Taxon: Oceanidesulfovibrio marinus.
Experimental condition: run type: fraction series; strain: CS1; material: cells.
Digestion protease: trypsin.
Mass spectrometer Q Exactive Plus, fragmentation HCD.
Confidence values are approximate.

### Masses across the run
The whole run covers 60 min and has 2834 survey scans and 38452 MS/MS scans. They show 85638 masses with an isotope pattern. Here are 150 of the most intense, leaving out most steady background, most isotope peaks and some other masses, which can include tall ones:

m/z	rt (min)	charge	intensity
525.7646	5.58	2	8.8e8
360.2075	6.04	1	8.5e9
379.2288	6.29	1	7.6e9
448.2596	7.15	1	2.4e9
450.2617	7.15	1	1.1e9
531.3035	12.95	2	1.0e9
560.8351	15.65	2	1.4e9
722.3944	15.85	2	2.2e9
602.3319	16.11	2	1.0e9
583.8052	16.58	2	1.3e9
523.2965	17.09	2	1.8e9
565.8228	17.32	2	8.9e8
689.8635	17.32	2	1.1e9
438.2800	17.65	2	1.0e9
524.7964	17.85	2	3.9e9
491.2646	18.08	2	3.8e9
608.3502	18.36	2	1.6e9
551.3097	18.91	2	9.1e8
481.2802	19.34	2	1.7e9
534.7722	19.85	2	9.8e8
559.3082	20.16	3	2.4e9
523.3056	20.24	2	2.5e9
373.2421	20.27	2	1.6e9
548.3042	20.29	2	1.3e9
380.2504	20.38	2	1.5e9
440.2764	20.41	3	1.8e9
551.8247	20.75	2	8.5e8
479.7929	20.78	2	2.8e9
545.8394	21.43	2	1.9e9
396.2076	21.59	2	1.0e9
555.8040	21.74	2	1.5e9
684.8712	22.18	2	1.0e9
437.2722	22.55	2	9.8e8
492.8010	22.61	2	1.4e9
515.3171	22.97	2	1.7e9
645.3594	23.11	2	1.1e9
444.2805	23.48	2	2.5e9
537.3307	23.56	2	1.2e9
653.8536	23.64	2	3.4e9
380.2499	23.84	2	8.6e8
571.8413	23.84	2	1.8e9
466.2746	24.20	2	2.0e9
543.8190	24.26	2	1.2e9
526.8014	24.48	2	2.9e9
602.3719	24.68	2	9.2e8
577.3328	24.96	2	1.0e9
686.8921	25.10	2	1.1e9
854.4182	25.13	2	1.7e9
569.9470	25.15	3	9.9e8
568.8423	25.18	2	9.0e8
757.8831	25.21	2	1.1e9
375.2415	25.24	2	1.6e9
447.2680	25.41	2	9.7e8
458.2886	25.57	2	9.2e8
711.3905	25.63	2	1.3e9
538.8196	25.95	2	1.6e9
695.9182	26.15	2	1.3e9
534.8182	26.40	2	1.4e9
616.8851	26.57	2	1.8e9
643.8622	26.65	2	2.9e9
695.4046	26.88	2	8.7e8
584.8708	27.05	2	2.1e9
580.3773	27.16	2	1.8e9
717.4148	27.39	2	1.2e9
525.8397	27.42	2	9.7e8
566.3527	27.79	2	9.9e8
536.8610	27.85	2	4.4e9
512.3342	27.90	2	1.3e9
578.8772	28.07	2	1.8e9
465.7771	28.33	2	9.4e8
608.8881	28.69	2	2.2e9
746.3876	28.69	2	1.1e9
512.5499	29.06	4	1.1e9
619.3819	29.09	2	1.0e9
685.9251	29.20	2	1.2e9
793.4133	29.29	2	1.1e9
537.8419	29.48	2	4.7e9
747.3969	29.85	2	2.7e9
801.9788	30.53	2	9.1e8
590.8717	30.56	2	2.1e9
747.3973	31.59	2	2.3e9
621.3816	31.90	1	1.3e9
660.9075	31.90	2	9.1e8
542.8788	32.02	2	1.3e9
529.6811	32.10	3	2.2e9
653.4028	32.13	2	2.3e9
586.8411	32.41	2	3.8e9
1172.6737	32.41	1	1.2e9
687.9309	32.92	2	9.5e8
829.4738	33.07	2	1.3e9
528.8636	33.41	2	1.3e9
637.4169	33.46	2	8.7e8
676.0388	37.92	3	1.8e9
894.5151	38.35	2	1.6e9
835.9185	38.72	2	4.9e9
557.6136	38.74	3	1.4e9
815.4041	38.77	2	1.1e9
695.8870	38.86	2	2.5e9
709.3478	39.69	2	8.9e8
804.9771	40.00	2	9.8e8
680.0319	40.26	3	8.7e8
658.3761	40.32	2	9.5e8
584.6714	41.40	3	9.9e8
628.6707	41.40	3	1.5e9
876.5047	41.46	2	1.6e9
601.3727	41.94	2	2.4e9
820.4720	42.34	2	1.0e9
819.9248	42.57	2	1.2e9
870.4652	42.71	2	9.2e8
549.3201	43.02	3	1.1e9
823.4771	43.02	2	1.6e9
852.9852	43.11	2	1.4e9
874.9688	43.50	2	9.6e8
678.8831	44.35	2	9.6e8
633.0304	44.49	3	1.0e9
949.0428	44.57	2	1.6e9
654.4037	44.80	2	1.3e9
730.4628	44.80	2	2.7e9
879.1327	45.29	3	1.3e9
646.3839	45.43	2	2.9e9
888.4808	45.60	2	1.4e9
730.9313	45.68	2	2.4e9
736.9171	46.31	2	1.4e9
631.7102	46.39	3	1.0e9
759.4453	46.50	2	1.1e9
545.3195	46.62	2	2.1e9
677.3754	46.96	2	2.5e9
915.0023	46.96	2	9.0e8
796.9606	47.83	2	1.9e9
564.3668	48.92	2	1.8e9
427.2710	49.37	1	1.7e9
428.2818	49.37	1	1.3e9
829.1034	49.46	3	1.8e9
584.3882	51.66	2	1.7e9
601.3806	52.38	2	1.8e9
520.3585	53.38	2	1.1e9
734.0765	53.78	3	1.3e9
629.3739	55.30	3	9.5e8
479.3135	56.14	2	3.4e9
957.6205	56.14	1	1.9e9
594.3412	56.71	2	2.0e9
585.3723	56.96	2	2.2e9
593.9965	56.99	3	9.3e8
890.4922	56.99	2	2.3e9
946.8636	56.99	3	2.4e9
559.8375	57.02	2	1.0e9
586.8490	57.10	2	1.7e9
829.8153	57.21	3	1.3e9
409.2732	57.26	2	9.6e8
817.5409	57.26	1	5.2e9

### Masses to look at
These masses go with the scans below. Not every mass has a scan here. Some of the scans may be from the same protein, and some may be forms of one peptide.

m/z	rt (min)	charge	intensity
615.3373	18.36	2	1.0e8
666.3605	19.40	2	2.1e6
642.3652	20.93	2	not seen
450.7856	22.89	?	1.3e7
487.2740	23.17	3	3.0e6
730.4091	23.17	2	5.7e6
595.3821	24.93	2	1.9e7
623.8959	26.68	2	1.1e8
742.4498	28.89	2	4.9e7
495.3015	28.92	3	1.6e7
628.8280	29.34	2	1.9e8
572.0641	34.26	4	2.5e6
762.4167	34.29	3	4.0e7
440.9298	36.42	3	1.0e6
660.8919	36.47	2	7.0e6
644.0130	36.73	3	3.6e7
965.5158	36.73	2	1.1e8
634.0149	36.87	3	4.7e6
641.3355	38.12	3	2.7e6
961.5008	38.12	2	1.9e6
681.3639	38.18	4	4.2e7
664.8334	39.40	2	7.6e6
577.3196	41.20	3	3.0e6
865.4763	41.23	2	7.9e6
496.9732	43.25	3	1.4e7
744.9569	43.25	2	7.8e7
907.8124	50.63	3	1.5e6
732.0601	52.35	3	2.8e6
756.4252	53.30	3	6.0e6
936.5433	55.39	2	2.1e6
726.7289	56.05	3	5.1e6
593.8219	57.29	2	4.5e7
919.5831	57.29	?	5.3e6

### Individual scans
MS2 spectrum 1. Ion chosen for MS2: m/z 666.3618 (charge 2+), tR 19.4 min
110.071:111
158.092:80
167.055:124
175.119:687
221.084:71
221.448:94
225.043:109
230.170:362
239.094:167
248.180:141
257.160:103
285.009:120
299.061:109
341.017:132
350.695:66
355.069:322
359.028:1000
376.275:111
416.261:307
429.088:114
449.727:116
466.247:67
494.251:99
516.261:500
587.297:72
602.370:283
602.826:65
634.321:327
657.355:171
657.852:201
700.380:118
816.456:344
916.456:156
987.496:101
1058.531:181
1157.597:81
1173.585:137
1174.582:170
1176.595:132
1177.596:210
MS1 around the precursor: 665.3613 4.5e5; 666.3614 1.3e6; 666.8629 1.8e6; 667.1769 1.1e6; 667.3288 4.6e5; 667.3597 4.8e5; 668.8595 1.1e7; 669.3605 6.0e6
Rank 1: (tmt)-GNDALSEAAVR
Match confidence: 99%
From: 3-methyl-2-oxobutanoate dehydrogenase subunit VorB (vorB, A0A6P1ZGF4)
Labelled peaks: y1-NH3 at 158.092, y1 at 175.119, cleaved tag at 230.170, y2-NH3 at 257.160, y4 at 416.261, y9^2 at 466.247, b3 at 516.261, b4 at 587.297, p-H2O^2 at 657.355, p-H2O^2 M+1 at 657.852, b5 at 700.380, y8 at 816.456, b7 at 916.456, b8 at 987.496, b9 at 1058.531, b10 at 1157.597

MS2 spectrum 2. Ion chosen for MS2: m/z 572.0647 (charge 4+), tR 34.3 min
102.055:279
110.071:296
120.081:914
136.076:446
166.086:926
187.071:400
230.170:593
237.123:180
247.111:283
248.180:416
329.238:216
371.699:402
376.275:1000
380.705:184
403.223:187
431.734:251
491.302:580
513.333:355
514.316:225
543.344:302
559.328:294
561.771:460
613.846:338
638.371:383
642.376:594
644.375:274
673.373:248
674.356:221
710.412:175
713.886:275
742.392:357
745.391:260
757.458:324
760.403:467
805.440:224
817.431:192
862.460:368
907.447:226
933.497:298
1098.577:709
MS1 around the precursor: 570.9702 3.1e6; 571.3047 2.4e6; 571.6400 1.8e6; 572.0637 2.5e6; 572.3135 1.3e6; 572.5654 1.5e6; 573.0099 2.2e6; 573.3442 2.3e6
Rank 1: (tmt)-ETVNSVAEGGANAVLMHK(tmt)
Match confidence: 99%
From: 2-amino-3,7-dideoxy-D-threo-hept-6-ulosonate synthase (DQK91_05050, A0A6P1ZKA1)
Labelled peaks: imm. E at 102.055, imm. H at 110.071, cleaved tag at 230.170, y1 at 376.275, y2 at 513.333, b3 at 559.328, y10^2 at 613.846, y3 at 644.375, b4 at 673.373, y12^2 at 713.886, b5-H2O at 742.392, y4 at 757.458, b5 at 760.403

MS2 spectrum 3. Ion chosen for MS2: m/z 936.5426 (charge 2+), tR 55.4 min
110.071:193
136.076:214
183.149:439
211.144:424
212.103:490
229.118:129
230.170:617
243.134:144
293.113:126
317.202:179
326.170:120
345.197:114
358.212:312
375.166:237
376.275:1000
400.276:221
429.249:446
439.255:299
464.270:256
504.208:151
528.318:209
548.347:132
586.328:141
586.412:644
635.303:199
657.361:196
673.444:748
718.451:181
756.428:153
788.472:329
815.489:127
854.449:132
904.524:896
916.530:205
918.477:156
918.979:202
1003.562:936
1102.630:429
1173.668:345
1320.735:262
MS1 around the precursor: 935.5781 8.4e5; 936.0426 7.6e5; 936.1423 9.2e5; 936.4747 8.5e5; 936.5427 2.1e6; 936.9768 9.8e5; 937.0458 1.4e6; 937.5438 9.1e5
Rank 1: LDLPIFAVSQDSPIK(tmt)
Match confidence: 95%
From: Tetratricopeptide repeat-containing protein (E8L03_15715, A0ABX6NJ99)
Labelled peaks: internal LP-CO at 183.149, internal LP at 211.144, b2 at 229.118, cleaved tag at 230.170, internal DLP at 326.170, internal PIF at 358.212, y1 at 376.275, internal PIFA at 429.249, b4 at 439.255, internal PIFAV at 528.318, y3 at 586.412, y4 at 673.444, y5 at 788.472, y6 at 916.530, y7 at 1003.562, y8 at 1102.630, y9 at 1173.668, y10 at 1320.735

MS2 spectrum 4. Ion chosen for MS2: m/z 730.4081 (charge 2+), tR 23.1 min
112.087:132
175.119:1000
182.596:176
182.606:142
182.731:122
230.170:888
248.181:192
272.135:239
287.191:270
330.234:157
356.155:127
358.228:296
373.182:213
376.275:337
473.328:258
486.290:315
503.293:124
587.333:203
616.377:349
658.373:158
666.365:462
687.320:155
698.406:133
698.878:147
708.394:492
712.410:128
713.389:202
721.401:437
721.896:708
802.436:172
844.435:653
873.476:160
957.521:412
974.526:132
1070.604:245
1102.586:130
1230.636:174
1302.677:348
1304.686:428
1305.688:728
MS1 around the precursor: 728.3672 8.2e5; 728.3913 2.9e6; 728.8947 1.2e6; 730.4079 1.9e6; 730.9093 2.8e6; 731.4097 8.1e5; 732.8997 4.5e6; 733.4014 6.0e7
Rank 1: (tmt)-GAQTAGEILTNR
Match confidence: 99%
From: Tetratricopeptide repeat-containing protein (E8L03_15715, A0ABX6NJ99)
Labelled peaks: imm. R-NH3 at 112.087, y1 at 175.119, cleaved tag at 230.170, y2-NH3 at 272.135, b1 at 287.191, a2 at 330.234, b2 at 358.228, y3-NH3 at 373.182, b3 at 486.290, y4 at 503.293, b4 at 587.333, y5 at 616.377, b5 at 658.373, p-H2O^2 at 721.401, p-NH3^2 at 721.896, y7 at 802.436, b7 at 844.435, y8 at 873.476, b8 at 957.521, y9 at 974.526, b9 at 1070.604, y10 at 1102.586

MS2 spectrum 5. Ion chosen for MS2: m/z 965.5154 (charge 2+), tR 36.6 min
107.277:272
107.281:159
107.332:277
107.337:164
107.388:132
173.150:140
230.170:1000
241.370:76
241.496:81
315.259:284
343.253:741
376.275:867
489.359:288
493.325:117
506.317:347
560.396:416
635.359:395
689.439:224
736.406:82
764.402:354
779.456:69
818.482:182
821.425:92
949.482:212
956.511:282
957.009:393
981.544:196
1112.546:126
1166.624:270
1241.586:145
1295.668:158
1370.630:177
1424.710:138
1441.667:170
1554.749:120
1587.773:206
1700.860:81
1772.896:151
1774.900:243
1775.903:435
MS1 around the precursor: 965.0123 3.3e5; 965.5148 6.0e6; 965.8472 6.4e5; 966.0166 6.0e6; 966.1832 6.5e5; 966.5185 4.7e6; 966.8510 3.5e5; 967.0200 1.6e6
Rank 1: (tmt)-LYEEGQYEEALK(tmt)
Match confidence: 99%
From: Tetratricopeptide repeat-containing protein (E8L03_15715, A0ABX6NJ99)
Labelled peaks: cleaved tag at 230.170, a1 at 315.259, b1 at 343.253, y1 at 376.275, y2 at 489.359, b2 at 506.317, y3 at 560.396, b3 at 635.359, y4 at 689.439, a4 at 736.406, b4 at 764.402, y5 at 818.482, b5 at 821.425, b6 at 949.482, p-H2O^2 at 956.511, p-H2O^2 M+1 at 957.009, y6 at 981.544, b7 at 1112.546, y8 at 1166.624, b8 at 1241.586, y9 at 1295.668, b9 at 1370.630, y10 at 1424.710, b10 at 1441.667, b11 at 1554.749, y11 at 1587.773

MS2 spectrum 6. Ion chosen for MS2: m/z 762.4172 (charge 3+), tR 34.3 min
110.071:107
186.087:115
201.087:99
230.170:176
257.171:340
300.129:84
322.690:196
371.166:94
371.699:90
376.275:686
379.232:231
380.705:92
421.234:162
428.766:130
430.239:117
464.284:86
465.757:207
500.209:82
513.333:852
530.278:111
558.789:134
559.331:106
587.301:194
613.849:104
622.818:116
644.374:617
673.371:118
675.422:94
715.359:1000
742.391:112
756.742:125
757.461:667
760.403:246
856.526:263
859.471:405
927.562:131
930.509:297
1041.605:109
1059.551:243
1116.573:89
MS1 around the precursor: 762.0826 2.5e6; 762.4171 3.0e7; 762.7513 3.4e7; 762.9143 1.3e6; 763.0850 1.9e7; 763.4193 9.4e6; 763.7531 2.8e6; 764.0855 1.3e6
Same neutral mass as scan 2, in a different charge state and at about the same time. Recurring here: scan 2's b3, b4, b5, y1, y2, y3, y4 and y10^2.
Rank 1: (tmt)-ETVNSVAEGGANAVLMHK(tmt)
Match confidence: 99%
From: 2-amino-3,7-dideoxy-D-threo-hept-6-ulosonate synthase (DQK91_05050, A0A6P1ZKA1)
Labelled peaks: imm. H at 110.071, internal AN at 186.087, internal AE at 201.087, cleaved tag at 230.170, y2^2 at 257.171, internal GGAN at 300.129, y3^2 at 322.690, y1 at 376.275, y4^2 at 379.232, y5^2 at 428.766, y6^2 at 464.284, y2 at 513.333, b3 at 559.331, y10^2 at 613.849, y3 at 644.374, b4 at 673.371, b5-H2O at 742.391, p-NH3^3 at 756.742, y4 at 757.461, b5 at 760.403, y5 at 856.526, b6 at 859.471, y6 at 927.562, b7 at 930.509, y7 at 1041.605, b8 at 1059.551, b9 at 1116.573

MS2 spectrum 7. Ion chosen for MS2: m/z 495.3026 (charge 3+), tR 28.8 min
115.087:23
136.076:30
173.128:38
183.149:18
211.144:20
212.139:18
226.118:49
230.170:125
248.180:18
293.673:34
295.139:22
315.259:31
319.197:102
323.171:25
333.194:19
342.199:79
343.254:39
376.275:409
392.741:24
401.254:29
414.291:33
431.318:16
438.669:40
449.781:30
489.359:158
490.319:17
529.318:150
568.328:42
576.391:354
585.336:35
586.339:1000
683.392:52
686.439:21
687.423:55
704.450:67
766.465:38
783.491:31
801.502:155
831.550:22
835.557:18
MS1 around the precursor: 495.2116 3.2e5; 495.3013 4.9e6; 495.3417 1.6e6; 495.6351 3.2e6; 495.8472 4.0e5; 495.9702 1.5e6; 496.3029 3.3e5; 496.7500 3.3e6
Rank 1: (tmt)-IADGPPQSIK(tmt)
Match confidence: 99%
From: ABC transporter ATP-binding protein (DQK91_13010, A0A6P1ZGD5)
Labelled peaks: internal PQ at 226.118, cleaved tag at 230.170, a1 at 315.259, y7^3 at 319.197, internal PPQ at 323.171, b1 at 343.254, y1 at 376.275, y5-NH3^2 at 392.741, y5^2 at 401.254, b2 at 414.291, y6^2 at 449.781, y2 at 489.359, b3 at 529.318, b4-H2O at 568.328, y3 at 576.391, b4 at 586.339, b5 at 683.392, y4-H2O at 686.439, y4-NH3 at 687.423, y4 at 704.450, y5-H2O at 783.491, y5 at 801.502

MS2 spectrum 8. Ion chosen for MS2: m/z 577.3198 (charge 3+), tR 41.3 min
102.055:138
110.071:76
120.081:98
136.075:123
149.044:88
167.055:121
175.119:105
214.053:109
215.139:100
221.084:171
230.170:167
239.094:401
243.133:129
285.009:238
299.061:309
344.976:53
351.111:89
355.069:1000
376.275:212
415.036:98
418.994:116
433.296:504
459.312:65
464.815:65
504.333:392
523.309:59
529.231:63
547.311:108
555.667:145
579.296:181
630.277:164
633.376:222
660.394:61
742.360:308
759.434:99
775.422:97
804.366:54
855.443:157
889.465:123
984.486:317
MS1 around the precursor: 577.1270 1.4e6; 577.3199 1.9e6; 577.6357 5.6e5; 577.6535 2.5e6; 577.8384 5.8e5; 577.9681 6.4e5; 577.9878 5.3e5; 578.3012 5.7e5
Rank 1: (tmt)-AYDYLEIEAGK(tmt)
Match confidence: 99%
From: Tetratricopeptide repeat-containing protein (E8L03_15715, A0ABX6NJ99)
Labelled peaks: imm. E at 102.055, imm. Y at 136.075, cleaved tag at 230.170, y1 at 376.275, y2 at 433.296, y3 at 504.333, b3 at 579.296, y4 at 633.376, b4 at 742.360, b5 at 855.443, b6 at 984.486

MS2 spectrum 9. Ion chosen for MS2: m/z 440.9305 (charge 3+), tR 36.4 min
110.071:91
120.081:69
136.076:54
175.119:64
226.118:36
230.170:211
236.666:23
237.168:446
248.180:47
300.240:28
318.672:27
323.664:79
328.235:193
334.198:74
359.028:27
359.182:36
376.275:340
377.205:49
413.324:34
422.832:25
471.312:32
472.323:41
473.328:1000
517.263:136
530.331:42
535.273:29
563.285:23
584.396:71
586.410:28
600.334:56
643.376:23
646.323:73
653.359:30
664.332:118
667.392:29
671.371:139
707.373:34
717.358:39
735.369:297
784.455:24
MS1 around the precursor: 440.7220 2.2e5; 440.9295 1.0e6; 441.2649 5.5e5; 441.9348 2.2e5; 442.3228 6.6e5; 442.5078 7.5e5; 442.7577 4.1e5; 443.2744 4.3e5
Rank 1: (tmt)-M(ox)WTALPK(tmt)
Match confidence: 99%
From: Tetratricopeptide repeat-containing protein (E8L03_15715, A0ABX6NJ99)
Labelled peaks: cleaved tag at 230.170, y2^2 at 237.168, y1 at 376.275, b1 at 377.205, y2 at 473.328, b2 at 563.285, y3 at 586.410, b3-CH4SO at 600.334, b3-H2O at 646.323, b3 at 664.332, b4-CH4SO at 671.371, a4 at 707.373, b4-H2O at 717.358, b4 at 735.369, b5-CH4SO at 784.455

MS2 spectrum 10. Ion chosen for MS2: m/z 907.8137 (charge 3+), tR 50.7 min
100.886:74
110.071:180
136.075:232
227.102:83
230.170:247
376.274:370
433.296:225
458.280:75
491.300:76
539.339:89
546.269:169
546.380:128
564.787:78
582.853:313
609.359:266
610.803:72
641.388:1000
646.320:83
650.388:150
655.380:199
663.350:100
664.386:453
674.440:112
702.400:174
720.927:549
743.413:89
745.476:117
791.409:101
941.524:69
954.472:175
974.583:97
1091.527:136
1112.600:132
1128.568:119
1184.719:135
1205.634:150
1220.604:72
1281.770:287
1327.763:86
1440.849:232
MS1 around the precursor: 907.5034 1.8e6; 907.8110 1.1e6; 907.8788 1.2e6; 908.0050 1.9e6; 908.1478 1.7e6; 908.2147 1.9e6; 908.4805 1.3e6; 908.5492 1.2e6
Rank 1: (tmt)-LDLGDVGNDYLLLHYQGDDK(tmt)
Match confidence: 90%
From: Transcription-repair-coupling factor (mfd, A0ABX6NC67)
Labelled peaks: imm. H at 110.071, imm. Y at 136.075, cleaved tag at 230.170, y1 at 376.274, b2 at 458.280, y2 at 491.300, y7^2 at 546.269, y4-NH3 at 646.320, y4 at 663.350, b5 at 743.413, y5 at 791.409, y6 at 954.472, y7 at 1091.527, b9 at 1128.568

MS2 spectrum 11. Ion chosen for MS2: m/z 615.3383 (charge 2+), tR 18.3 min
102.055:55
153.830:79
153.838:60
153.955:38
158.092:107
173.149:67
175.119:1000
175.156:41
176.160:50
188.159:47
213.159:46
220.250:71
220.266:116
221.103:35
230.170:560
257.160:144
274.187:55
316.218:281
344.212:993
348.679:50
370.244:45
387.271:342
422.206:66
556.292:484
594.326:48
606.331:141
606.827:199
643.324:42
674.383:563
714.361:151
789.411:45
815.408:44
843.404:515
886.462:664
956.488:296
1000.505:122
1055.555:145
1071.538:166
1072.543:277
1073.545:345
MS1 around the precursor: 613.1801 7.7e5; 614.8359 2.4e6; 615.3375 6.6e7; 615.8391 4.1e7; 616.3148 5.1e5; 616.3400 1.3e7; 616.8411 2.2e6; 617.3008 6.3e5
Rank 1: (tmt)-NPDSAELVR
Match confidence: 99%
From: Argininosuccinate lyase (argH, A0ABX6NEH3)
Labelled peaks: imm. E at 102.055, y1-NH3 at 158.092, y1 at 175.119, internal LV at 213.159, cleaved tag at 230.170, y2-NH3 at 257.160, y2 at 274.187, a1 at 316.218, b1 at 344.212, y3-NH3 at 370.244, y3 at 387.271, b3 at 556.292, p-H2O^2 at 606.331, p-NH3^2 at 606.827, b4 at 643.324, y6 at 674.383, b5 at 714.361, y7 at 789.411, a6 at 815.408, b6 at 843.404, y8 at 886.462, b7 at 956.488, b8 at 1055.555

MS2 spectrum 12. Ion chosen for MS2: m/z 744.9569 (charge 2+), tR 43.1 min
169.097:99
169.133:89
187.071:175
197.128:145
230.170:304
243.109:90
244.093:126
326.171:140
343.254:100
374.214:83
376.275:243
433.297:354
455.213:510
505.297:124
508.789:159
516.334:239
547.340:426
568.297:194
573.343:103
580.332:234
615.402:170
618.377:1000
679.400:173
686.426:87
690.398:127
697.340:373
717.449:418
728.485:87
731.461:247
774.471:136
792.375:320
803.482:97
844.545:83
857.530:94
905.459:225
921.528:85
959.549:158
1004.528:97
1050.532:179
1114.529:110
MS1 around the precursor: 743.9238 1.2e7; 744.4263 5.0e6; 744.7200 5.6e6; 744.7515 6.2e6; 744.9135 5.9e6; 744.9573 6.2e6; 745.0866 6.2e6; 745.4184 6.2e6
Rank 1: (tmt)-LTEIIGEAGK(tmt)
Match confidence: 90%
From: Argininosuccinate lyase (argH, A0ABX6NEH3)
Labelled peaks: cleaved tag at 230.170, b1 at 343.254, y1 at 376.275, y2 at 433.297, b3 at 573.343, b4 at 686.426, y5 at 690.398, y6 at 803.482
Apparently also in the isolation window: (tmt)-GAFIVGGQGGEGELLANGK(tmt) (3+), giving b3 at 505.297, y3 at 547.340, b4 at 618.377, b5 at 717.449, y5 at 731.461, b6 at 774.471, y6 at 844.545, b8 at 959.549

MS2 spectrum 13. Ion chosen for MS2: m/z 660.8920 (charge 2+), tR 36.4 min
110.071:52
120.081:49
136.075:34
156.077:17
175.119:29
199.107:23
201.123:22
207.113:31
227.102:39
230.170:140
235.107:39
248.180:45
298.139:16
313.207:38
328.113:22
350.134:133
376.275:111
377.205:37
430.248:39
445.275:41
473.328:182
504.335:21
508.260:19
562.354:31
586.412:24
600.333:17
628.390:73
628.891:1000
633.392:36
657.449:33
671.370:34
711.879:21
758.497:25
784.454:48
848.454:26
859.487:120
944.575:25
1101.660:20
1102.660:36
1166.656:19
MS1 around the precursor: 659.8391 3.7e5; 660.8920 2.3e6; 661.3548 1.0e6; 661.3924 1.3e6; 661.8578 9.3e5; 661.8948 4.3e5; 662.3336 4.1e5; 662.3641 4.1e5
The same neutral mass as scan 9, at another charge and at about the same time. Shared peaks include that scan's b1, y1, y2 and y3.
Rank 1: (tmt)-M(ox)WTALPK(tmt)
Match confidence: 99%
From: Tetratricopeptide repeat-containing protein (E8L03_15715, A0ABX6NJ99)
Labelled peaks: cleaved tag at 230.170, y1 at 376.275, b1 at 377.205, y2 at 473.328, y3 at 586.412, b3-CH4SO at 600.333, p-CH4SO^2 at 628.891, y4 at 657.449, b4-CH4SO at 671.370, y5 at 758.497, b5-CH4SO at 784.454, b5 at 848.454, y6 at 944.575

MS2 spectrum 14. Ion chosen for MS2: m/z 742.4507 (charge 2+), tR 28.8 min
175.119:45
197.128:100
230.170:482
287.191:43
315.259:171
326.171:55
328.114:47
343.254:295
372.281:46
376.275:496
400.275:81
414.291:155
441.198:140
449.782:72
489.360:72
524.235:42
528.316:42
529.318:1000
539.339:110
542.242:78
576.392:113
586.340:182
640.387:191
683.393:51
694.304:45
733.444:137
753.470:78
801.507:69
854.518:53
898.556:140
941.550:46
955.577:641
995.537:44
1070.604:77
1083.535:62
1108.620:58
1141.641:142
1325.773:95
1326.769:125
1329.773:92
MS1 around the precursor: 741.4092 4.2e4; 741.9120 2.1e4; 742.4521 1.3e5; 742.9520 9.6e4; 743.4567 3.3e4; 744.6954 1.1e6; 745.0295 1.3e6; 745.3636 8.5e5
Same neutral mass as scan 7, at another charge and at about the same time. Shared peaks include scan 7's b3, b4, b5, y1, y2, y3, y5 and y6^2.
Rank 1: (tmt)-IADGPPQSIK(tmt)
Match confidence: 99%
From: ABC transporter ATP-binding protein (DQK91_13010, A0A6P1ZGD5)
Labelled peaks: cleaved tag at 230.170, a1 at 315.259, b1 at 343.254, y1 at 376.275, b2 at 414.291, y6^2 at 449.782, y2 at 489.360, b3 at 529.318, y3 at 576.392, b4 at 586.340, b5 at 683.393, p-H2O^2 at 733.444, y5 at 801.507, y6 at 898.556, y7 at 955.577, b8 at 995.537, y8 at 1070.604, b9 at 1108.620, y9 at 1141.641

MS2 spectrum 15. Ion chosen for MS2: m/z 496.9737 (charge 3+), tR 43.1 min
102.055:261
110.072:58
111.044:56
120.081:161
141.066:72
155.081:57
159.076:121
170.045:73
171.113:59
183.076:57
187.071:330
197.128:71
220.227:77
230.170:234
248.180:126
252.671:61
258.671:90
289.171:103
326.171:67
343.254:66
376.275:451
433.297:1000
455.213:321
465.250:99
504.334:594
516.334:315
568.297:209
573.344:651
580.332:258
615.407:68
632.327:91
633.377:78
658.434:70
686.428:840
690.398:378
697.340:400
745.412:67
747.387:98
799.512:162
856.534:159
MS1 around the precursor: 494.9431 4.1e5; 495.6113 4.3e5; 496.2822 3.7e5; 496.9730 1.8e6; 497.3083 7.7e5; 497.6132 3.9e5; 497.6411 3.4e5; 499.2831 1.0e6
The same neutral mass as scan 12, at another charge and at about the same time. Recurring here: scan 12's b1, b3, b4, y1, y2 and y5.
Rank 1: (tmt)-LTEIIGEAGK(tmt)
Match confidence: 99%
From: Argininosuccinate lyase (argH, A0ABX6NEH3)
Labelled peaks: imm. E at 102.055, internal GE-CO at 159.076, internal IG at 171.113, internal GE at 187.071, cleaved tag at 230.170, y3^2 at 252.671, b1 at 343.254, y1 at 376.275, y2 at 433.297, y3 at 504.334, b3 at 573.344, y4 at 633.377, a4 at 658.434, b4 at 686.428, y5 at 690.398, b5 at 799.512, b6 at 856.534

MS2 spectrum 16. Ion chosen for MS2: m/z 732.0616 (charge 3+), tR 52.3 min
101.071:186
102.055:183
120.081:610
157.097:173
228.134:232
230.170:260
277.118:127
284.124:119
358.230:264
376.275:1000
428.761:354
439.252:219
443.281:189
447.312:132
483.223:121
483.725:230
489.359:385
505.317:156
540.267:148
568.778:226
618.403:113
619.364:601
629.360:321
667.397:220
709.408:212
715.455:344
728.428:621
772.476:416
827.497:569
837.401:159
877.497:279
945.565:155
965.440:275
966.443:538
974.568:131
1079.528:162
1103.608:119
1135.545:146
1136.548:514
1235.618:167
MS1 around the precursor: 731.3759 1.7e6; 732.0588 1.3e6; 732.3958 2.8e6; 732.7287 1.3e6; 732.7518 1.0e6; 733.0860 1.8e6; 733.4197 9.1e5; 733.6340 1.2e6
Rank 1: (tmt)-NVWVVFEN(deam)GM(ox)GPELK(tmt)
Match confidence: 95%
From: Tetratricopeptide repeat-containing protein (E8L03_15715, A0ABX6NJ99)
Labelled peaks: imm. E at 102.055, imm. F at 120.081, cleaved tag at 230.170, internal FE at 277.118, internal GPE at 284.124, y4^2 at 358.230, y1 at 376.275, b2 at 443.281, y2 at 489.359, y3 at 618.403, b3 at 629.360, y4 at 715.455, b4 at 728.428, y5 at 772.476, b5 at 827.497, b6 at 974.568, b7 at 1103.608

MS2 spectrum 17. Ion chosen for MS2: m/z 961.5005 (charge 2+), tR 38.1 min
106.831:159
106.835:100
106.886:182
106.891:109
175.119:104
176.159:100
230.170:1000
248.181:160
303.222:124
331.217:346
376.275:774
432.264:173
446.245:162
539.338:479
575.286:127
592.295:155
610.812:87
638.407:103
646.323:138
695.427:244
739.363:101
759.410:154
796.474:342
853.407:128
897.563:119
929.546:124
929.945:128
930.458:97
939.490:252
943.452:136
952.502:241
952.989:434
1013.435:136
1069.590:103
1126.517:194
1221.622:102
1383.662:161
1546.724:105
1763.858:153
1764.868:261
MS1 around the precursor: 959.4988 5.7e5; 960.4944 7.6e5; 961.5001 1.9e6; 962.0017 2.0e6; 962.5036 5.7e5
Rank 1: (tmt)-TTC(cam)FNC(cam)ITGVYK(tmt)
Match confidence: 99%
From: ABC transporter ATP-binding protein (DQK91_13010, A0A6P1ZGD5)
Labelled peaks: cleaved tag at 230.170, a1 at 303.222, b1 at 331.217, y1 at 376.275, b2 at 432.264, y2 at 539.338, b3 at 592.295, y3 at 638.407, y4 at 695.427, b4 at 739.363, y5 at 796.474, b5 at 853.407, p-NH3^2 at 952.989, b6 at 1013.435, y7 at 1069.590, b7 at 1126.517, b10 at 1383.662, b11 at 1546.724

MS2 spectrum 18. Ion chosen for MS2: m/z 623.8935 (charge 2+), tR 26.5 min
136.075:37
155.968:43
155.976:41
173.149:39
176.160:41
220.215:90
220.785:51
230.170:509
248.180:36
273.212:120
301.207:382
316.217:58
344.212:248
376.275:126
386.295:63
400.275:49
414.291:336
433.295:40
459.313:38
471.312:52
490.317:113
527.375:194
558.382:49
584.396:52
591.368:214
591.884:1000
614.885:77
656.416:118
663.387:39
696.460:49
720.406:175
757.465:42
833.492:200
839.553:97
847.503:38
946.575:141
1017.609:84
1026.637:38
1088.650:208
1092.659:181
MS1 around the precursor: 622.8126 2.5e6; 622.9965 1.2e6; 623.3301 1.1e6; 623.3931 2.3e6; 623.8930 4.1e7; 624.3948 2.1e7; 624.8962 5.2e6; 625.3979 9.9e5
Rank 1: (tmt)-AVALAESK(tmt)
Match confidence: 75%
Lower-ranked matches: (tmt)-AGLIETGK(tmt) (5%)
More than one peptide fits the precursor and some of the fragments.
From: Argininosuccinate lyase (argH, A0ABX6NEH3), if the peptide is right
Labelled peaks for the first candidate: cleaved tag at 230.170, a1 at 273.212, b1 at 301.207, y1 at 376.275, b2 at 400.275, b3 at 471.312, b4 at 584.396, p-H2O^2 at 614.885, y4 at 663.387, y6 at 847.503, y7 at 946.575

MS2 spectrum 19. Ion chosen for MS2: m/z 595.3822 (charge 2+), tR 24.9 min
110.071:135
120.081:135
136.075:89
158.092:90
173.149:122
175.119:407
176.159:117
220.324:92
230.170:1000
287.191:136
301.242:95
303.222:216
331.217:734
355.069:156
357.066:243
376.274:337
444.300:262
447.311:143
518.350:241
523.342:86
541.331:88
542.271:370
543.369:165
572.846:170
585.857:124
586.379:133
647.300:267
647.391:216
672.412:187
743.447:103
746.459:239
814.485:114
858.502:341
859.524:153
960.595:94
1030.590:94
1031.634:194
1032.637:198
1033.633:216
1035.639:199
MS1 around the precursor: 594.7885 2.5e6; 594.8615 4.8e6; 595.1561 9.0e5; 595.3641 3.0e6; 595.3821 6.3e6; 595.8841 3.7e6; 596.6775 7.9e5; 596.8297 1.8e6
Rank 1: (tmt)-TIVEAAK(tmt)
Match confidence: 99%
From: Transcription-repair-coupling factor (mfd, A0ABX6NC67)
Labelled peaks: cleaved tag at 230.170, a1 at 303.222, b1 at 331.217, y1 at 376.274, b2 at 444.300, y2 at 447.311, y3 at 518.350, b3 at 543.369, p-H2O^2 at 586.379, y4 at 647.391, b4 at 672.412, b5 at 743.447, y5 at 746.459, b6 at 814.485

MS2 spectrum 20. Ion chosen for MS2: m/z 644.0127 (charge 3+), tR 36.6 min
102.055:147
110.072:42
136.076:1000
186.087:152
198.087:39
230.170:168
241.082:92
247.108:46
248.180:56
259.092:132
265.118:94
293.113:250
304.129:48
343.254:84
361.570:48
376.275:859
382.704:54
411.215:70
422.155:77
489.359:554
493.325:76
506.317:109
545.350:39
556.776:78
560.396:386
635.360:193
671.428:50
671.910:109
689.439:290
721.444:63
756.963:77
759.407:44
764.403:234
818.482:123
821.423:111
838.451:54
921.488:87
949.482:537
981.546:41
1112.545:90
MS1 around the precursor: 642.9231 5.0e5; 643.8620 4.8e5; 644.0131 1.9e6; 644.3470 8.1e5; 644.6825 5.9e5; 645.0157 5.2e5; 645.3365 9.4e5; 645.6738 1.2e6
Same neutral mass as scan 5, at another charge and at about the same time. The peaks in common include scan 5's b6, b7, y1, y2, y3, y4, y5 and y6.
Rank 1: (tmt)-LYEEGQYEEALK(tmt)
Match confidence: 99%
From: Tetratricopeptide repeat-containing protein (E8L03_15715, A0ABX6NJ99)
Labelled peaks: imm. E at 102.055, imm. Y at 136.076, internal GQ at 186.087, cleaved tag at 230.170, internal EE-H2O at 241.082, internal EE at 259.092, internal YE-CO at 265.118, internal YE at 293.113, b1 at 343.254, y1 at 376.275, internal YEE at 422.155, y2 at 489.359, b2 at 506.317, y3 at 560.396, b3 at 635.360, y4-H2O at 671.428, y4 at 689.439, b4 at 764.403, y5 at 818.482, b5 at 821.423, a6 at 921.488, b6 at 949.482, y6 at 981.546, b7 at 1112.545

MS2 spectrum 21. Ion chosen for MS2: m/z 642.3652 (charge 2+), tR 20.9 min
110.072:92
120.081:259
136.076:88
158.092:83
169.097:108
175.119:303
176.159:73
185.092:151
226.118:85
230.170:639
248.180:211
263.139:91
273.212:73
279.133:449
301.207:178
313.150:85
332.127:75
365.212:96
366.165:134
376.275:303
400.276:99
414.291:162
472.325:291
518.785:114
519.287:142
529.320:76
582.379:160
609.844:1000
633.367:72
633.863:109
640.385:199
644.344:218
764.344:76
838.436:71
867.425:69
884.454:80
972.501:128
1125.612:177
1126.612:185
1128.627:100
Rank 1: (tmt)-AVEDYTK(tmt)
Match confidence: 99%
From: Tetratricopeptide repeat protein (DQK91_09365, A0A6P1ZHP8)
Labelled peaks: imm. Y at 136.076, cleaved tag at 230.170, a1 at 273.212, b1 at 301.207, y1 at 376.275, b2 at 400.276, b3 at 529.320, y3 at 640.385, b4 at 644.344, y5-NH3 at 867.425, y5 at 884.454

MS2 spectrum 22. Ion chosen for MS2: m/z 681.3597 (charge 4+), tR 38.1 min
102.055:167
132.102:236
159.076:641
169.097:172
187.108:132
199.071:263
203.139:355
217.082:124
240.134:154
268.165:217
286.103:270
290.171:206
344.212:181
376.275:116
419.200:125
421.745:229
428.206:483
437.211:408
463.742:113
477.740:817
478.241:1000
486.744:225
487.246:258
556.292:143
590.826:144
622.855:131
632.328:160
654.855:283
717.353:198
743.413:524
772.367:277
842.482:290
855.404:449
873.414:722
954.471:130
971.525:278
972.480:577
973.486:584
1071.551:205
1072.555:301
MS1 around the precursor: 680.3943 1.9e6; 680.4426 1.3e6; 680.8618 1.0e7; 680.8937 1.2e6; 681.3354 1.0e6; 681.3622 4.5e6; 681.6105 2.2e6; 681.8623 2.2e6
Rank 1: (tmt)-LDLGDVGNDYLLLHYQGDDK(tmt) at M+1
Match confidence: 45%
From: Transcription-repair-coupling factor (mfd, A0ABX6NC67), if the peptide is right
Labelled peaks: y1 at 376.275, y6^2 at 477.740, y6^2 M+1 at 478.241, b5 at 743.413, b6 at 842.482, y6 at 954.471

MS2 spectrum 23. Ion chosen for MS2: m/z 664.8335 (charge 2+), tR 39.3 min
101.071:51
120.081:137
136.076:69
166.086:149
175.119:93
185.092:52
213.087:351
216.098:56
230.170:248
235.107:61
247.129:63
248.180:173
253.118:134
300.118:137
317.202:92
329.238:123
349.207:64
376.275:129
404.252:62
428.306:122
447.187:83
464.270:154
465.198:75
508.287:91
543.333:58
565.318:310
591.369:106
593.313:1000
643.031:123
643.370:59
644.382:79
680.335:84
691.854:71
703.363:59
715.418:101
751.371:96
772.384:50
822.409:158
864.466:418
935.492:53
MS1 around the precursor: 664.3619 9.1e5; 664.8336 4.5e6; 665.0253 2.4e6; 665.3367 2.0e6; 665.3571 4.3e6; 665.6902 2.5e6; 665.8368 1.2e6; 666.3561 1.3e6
Rank 1: (tmt)-VVYTGDPDSF
Match confidence: 99%
From: 2-amino-3,7-dideoxy-D-threo-hept-6-ulosonate synthase (DQK91_05050, A0A6P1ZKA1)
Labelled peaks: imm. F at 120.081, imm. Y at 136.076, y1 at 166.086, cleaved tag at 230.170, y2-H2O at 235.107, y2 at 253.118, internal PDS at 300.118, b1 at 329.238, b2 at 428.306, y4-H2O at 447.187, y4 at 465.198, b3 at 591.369, b6 at 864.466

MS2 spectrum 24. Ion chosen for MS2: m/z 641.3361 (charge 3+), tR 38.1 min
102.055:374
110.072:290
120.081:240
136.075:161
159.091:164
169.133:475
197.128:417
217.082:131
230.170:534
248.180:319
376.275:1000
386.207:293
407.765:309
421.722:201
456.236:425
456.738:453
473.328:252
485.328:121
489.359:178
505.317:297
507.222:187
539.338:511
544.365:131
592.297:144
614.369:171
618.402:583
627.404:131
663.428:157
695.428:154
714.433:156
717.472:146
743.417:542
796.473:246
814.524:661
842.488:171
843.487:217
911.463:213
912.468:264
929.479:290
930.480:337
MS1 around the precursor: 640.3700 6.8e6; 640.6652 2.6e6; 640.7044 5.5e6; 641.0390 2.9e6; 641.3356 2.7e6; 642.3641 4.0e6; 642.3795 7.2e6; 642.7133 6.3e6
The same neutral mass as scan 17, at another charge and at about the same time. Shared peaks include scan 17's b3, y1, y2, y4 and y5.
Rank 1: (tmt)-TTC(cam)FNC(cam)ITGVYK(tmt)
Match confidence: 85%
From: ABC transporter ATP-binding protein (DQK91_13010, A0A6P1ZGD5)
Labelled peaks: imm. F at 120.081, imm. Y at 136.075, cleaved tag at 230.170, y1 at 376.275, y2 at 539.338, b3 at 592.297, y4 at 695.428, y5 at 796.473

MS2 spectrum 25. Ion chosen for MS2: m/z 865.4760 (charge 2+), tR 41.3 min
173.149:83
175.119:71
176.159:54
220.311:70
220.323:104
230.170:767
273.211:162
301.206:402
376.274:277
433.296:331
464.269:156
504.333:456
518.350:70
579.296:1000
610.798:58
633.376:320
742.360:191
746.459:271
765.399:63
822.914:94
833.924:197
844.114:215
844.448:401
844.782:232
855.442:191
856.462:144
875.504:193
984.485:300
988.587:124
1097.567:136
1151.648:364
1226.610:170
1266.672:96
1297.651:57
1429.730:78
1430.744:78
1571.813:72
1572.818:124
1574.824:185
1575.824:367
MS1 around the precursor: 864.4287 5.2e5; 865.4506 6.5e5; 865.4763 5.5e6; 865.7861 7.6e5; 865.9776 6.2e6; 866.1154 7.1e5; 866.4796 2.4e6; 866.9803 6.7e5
Same neutral mass as scan 8, at another charge and at about the same time. The peaks in common include that scan's b3, b4, b5, b6, y1, y2, y3 and y4.
Rank 1: (tmt)-AYDYLEIEAGK(tmt)
Match confidence: 99%
From: Tetratricopeptide repeat-containing protein (E8L03_15715, A0ABX6NJ99)
Labelled peaks: cleaved tag at 230.170, a1 at 273.211, b1 at 301.206, y1 at 376.274, y2 at 433.296, b2 at 464.269, y3 at 504.333, b3 at 579.296, y4 at 633.376, b4 at 742.360, y5 at 746.459, b5 at 855.442, p-H2O^2 at 856.462, y6 at 875.504, b6 at 984.485, y7 at 988.587, b7 at 1097.567, y8 at 1151.648, b8 at 1226.610, y9 at 1266.672, b9 at 1297.651, y10 at 1429.730, y10 M+1 at 1430.744

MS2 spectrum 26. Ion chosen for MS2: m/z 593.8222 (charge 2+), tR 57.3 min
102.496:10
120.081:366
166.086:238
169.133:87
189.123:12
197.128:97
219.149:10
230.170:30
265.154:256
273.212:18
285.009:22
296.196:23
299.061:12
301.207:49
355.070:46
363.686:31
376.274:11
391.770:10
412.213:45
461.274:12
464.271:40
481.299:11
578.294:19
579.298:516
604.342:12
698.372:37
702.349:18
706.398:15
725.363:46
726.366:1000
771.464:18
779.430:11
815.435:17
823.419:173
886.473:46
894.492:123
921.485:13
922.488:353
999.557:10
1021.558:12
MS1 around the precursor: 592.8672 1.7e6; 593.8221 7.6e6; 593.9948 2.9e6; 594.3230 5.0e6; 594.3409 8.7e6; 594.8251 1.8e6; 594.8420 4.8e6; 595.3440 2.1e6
Rank 1: (tmt)-AYDFPVVF
Match confidence: 99%
From: NAD-dependent epimerase/dehydratase family protein (E8L03_01280, A0ABX6NAM5)
Labelled peaks: imm. F at 120.081, y1 at 166.086, internal PV-CO at 169.133, internal PV at 197.128, cleaved tag at 230.170, y2 at 265.154, a1 at 273.212, internal PVV at 296.196, b1 at 301.207, y4 at 461.274, b2 at 464.271, b3 at 579.298, a4 at 698.372, b4 at 726.366, b5 at 823.419, a6 at 894.492, b6 at 922.488, b7 at 1021.558

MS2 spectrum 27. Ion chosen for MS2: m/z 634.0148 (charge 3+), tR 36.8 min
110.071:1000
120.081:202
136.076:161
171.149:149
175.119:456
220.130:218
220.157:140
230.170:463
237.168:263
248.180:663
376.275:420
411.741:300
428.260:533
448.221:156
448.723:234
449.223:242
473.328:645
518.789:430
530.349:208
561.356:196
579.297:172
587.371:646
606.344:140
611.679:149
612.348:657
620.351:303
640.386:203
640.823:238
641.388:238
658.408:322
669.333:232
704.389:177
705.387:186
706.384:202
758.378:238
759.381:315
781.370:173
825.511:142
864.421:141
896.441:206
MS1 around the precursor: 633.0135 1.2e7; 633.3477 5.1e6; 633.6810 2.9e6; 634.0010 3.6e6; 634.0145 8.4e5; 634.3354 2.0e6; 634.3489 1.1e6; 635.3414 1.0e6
Rank 1: VVESC(cam)C(cam)VPVVIAGGPK(tmt)
Match confidence: 90%
From: 2-amino-3,7-dideoxy-D-threo-hept-6-ulosonate synthase (DQK91_05050, A0A6P1ZKA1)
Labelled peaks: a2 at 171.149, cleaved tag at 230.170, y2^2 at 237.168, y1 at 376.275, y2 at 473.328, y3 at 530.349, y4 at 587.371, y5 at 658.408

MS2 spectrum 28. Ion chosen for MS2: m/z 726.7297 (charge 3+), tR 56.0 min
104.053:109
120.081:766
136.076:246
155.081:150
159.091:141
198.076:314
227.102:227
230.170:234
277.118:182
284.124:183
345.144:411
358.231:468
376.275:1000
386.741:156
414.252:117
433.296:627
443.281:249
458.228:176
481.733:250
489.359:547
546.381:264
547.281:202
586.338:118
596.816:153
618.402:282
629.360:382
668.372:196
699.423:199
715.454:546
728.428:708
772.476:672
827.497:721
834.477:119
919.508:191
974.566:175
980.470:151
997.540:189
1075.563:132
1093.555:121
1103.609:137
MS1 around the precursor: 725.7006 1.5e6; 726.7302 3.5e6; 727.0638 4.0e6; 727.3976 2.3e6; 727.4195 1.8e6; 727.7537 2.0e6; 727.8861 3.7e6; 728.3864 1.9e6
Relative to scan 16, the neutral mass is about 16.00 Da lighter. Recurring here: that scan's b6, b7, y1, y2, y3, y4, y4^2 and y5.
Rank 1: (tmt)-NVWVVFEN(deam)GMGPELK(tmt)
Match confidence: 95%
From: Tetratricopeptide repeat-containing protein (E8L03_15715, A0ABX6NJ99)
Labelled peaks: imm. M at 104.053, imm. F at 120.081, internal GP at 155.081, imm. W at 159.091, internal PE at 227.102, cleaved tag at 230.170, internal FE at 277.118, internal GPE at 284.124, y4^2 at 358.231, y1 at 376.275, y5^2 at 386.741, b2 at 443.281, y2 at 489.359, y3 at 618.402, b3 at 629.360, y4 at 715.454, b4 at 728.428, y5 at 772.476, b5 at 827.497, b6 at 974.566, y8 at 1075.563, b7 at 1103.609

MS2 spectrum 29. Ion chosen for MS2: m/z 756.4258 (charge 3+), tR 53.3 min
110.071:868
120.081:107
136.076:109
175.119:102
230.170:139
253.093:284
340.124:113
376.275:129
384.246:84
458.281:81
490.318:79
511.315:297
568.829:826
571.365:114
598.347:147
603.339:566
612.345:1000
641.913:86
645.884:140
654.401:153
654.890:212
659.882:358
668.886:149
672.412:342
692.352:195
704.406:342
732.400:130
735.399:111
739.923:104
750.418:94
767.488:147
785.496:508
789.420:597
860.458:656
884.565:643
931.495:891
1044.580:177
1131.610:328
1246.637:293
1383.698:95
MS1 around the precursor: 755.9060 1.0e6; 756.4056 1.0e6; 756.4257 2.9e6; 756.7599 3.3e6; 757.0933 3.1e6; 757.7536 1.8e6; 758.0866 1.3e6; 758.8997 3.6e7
Rank 1: (tmt)-DLLTIVHDSIAAGGSGLSVGR
Match confidence: 99%
From: 2-amino-3,7-dideoxy-D-threo-hept-6-ulosonate synthase (DQK91_05050, A0A6P1ZKA1)
Labelled peaks: imm. H at 110.071, y1 at 175.119, cleaved tag at 230.170, internal HD at 253.093, internal HDS at 340.124, b2 at 458.281, b7^2 at 511.315, b8^2 at 568.829, b3 at 571.365, b9-H2O^2 at 603.339, b9^2 at 612.345, b4-H2O at 654.401, b10-H2O^2 at 659.882, b10^2 at 668.886, b4 at 672.412, y15^2 at 692.352, b11^2 at 704.406, y8 at 732.400, b12^2 at 739.923, p-H2O^3 at 750.418, b5-H2O at 767.488, b5 at 785.496, y9 at 789.420, y10 at 860.458, b6 at 884.565, y11 at 931.495, y12 at 1044.580, y13 at 1131.610, y14 at 1246.637, y15 at 1383.698

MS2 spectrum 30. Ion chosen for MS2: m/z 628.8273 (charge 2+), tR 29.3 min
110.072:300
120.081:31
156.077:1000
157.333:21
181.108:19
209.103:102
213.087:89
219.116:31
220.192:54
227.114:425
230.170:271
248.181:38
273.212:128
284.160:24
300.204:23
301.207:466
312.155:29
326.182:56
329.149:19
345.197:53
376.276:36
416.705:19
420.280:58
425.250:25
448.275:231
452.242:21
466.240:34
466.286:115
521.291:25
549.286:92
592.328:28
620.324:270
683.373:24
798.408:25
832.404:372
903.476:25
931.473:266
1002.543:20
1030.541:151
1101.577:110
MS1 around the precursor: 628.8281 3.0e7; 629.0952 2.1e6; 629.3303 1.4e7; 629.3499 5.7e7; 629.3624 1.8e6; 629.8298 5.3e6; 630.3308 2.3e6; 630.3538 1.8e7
Rank 1: (tmt)-DGFAPDVVAH
Match confidence: 99%
From: 2-amino-3,7-dideoxy-D-threo-hept-6-ulosonate synthase (DQK91_05050, A0A6P1ZKA1)
Labelled peaks: imm. H at 110.072, imm. F at 120.081, y1 at 156.077, y2-H2O at 209.103, internal PD at 213.087, y2 at 227.114, cleaved tag at 230.170, internal PDV at 312.155, y3 at 326.182, b1 at 345.197, y4 at 425.250, a3 at 521.291, b3 at 549.286, a4 at 592.328, b4 at 620.324, b6 at 832.404, a7 at 903.476, b7 at 931.473, a8 at 1002.543, b8 at 1030.541, b9 at 1101.577

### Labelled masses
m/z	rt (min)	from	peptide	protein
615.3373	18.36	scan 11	(tmt)-NPDSAELVR	argH
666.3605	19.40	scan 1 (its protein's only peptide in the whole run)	(tmt)-GNDALSEAAVR	vorB (rests on one peptide)
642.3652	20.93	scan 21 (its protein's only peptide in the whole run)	(tmt)-AVEDYTK(tmt)	Tetratricopeptide repeat protein (A0A6P1ZHP8) (rests on one peptide)
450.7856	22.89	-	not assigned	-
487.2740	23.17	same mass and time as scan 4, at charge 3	(tmt)-GAQTAGEILTNR	Tetratricopeptide repeat-containing protein (A0ABX6NJ99)
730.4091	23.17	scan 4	(tmt)-GAQTAGEILTNR	Tetratricopeptide repeat-containing protein (A0ABX6NJ99)
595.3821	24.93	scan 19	(tmt)-TIVEAAK(tmt)	mfd
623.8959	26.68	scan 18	(tmt)-AVALAESK(tmt) (uncertain)	argH, if the peptide is right
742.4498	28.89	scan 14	(tmt)-IADGPPQSIK(tmt)	ABC transporter ATP-binding protein (A0A6P1ZGD5)
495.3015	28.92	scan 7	(tmt)-IADGPPQSIK(tmt)	ABC transporter ATP-binding protein (A0A6P1ZGD5)
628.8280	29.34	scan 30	(tmt)-DGFAPDVVAH	2-amino-3,7-dideoxy-D-threo-hept-6-ulosonate synthase (A0A6P1ZKA1)
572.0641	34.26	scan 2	(tmt)-ETVNSVAEGGANAVLMHK(tmt)	2-amino-3,7-dideoxy-D-threo-hept-6-ulosonate synthase (A0A6P1ZKA1)
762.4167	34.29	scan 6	(tmt)-ETVNSVAEGGANAVLMHK(tmt)	2-amino-3,7-dideoxy-D-threo-hept-6-ulosonate synthase (A0A6P1ZKA1)
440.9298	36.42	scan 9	(tmt)-M(ox)WTALPK(tmt)	Tetratricopeptide repeat-containing protein (A0ABX6NJ99)
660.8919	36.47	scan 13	(tmt)-M(ox)WTALPK(tmt)	Tetratricopeptide repeat-containing protein (A0ABX6NJ99)
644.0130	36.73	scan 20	(tmt)-LYEEGQYEEALK(tmt)	Tetratricopeptide repeat-containing protein (A0ABX6NJ99)
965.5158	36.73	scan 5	(tmt)-LYEEGQYEEALK(tmt)	Tetratricopeptide repeat-containing protein (A0ABX6NJ99)
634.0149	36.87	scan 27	VVESC(cam)C(cam)VPVVIAGGPK(tmt)	2-amino-3,7-dideoxy-D-threo-hept-6-ulosonate synthase (A0A6P1ZKA1)
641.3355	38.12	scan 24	(tmt)-TTC(cam)FNC(cam)ITGVYK(tmt)	ABC transporter ATP-binding protein (A0A6P1ZGD5)
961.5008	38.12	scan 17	(tmt)-TTC(cam)FNC(cam)ITGVYK(tmt)	ABC transporter ATP-binding protein (A0A6P1ZGD5)
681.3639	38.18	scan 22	(tmt)-LDLGDVGNDYLLLHYQGDDK(tmt) at M+1 (only a guess)	mfd, if the peptide is right
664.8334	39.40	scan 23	(tmt)-VVYTGDPDSF	2-amino-3,7-dideoxy-D-threo-hept-6-ulosonate synthase (A0A6P1ZKA1)
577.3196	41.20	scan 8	(tmt)-AYDYLEIEAGK(tmt)	Tetratricopeptide repeat-containing protein (A0ABX6NJ99)
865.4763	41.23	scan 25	(tmt)-AYDYLEIEAGK(tmt)	Tetratricopeptide repeat-containing protein (A0ABX6NJ99)
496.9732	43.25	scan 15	(tmt)-LTEIIGEAGK(tmt)	argH
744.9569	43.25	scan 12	(tmt)-LTEIIGEAGK(tmt)	argH
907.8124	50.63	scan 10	(tmt)-LDLGDVGNDYLLLHYQGDDK(tmt)	mfd
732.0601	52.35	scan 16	(tmt)-NVWVVFEN(deam)GM(ox)GPELK(tmt)	Tetratricopeptide repeat-containing protein (A0ABX6NJ99)
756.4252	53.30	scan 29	(tmt)-DLLTIVHDSIAAGGSGLSVGR	2-amino-3,7-dideoxy-D-threo-hept-6-ulosonate synthase (A0A6P1ZKA1)
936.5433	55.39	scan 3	LDLPIFAVSQDSPIK(tmt)	Tetratricopeptide repeat-containing protein (A0ABX6NJ99)
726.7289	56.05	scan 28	(tmt)-NVWVVFEN(deam)GMGPELK(tmt)	Tetratricopeptide repeat-containing protein (A0ABX6NJ99)
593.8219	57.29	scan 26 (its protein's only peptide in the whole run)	(tmt)-AYDFPVVF	NAD-dependent epimerase/dehydratase family protein (A0ABX6NAM5) (rests on one peptide)
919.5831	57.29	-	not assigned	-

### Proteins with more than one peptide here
- Scans 2, 6, 23, 27, 29 and 30: 5 peptides of 2-amino-3,7-dideoxy-D-threo-hept-6-ulosonate synthase (DQK91_05050, A0A6P1ZKA1). These scans cover residues 42-59, 154-163, 178-187, 190-205 and 211-231 of its 268 residues.
- Scans 3, 4, 5, 8, 9, 13, 16, 20, 25 and 28: 6 peptides of Tetratricopeptide repeat-containing protein (E8L03_15715, A0ABX6NJ99). These scans cover residues 33-44, 102-113, 301-315, 319-333, 348-358 and 428-434 of its 490 residues.
- Scans 7, 14, 17 and 24: 2 peptides of ABC transporter ATP-binding protein (DQK91_13010, A0A6P1ZGD5). These scans cover residues 44-55 and 238-247 of its 264 residues.
- Scans 10 and 19: 2 peptides of Transcription-repair-coupling factor (mfd, A0ABX6NC67). These scans cover residues 530-549 and 725-731 of its 1180 residues. Scan 22 may belong here too.
- Scans 11, 12 and 15: 2 peptides of Argininosuccinate lyase (argH, A0ABX6NEH3). These scans cover residues 96-105 and 289-297 of its 464 residues. Scan 18 may belong here too.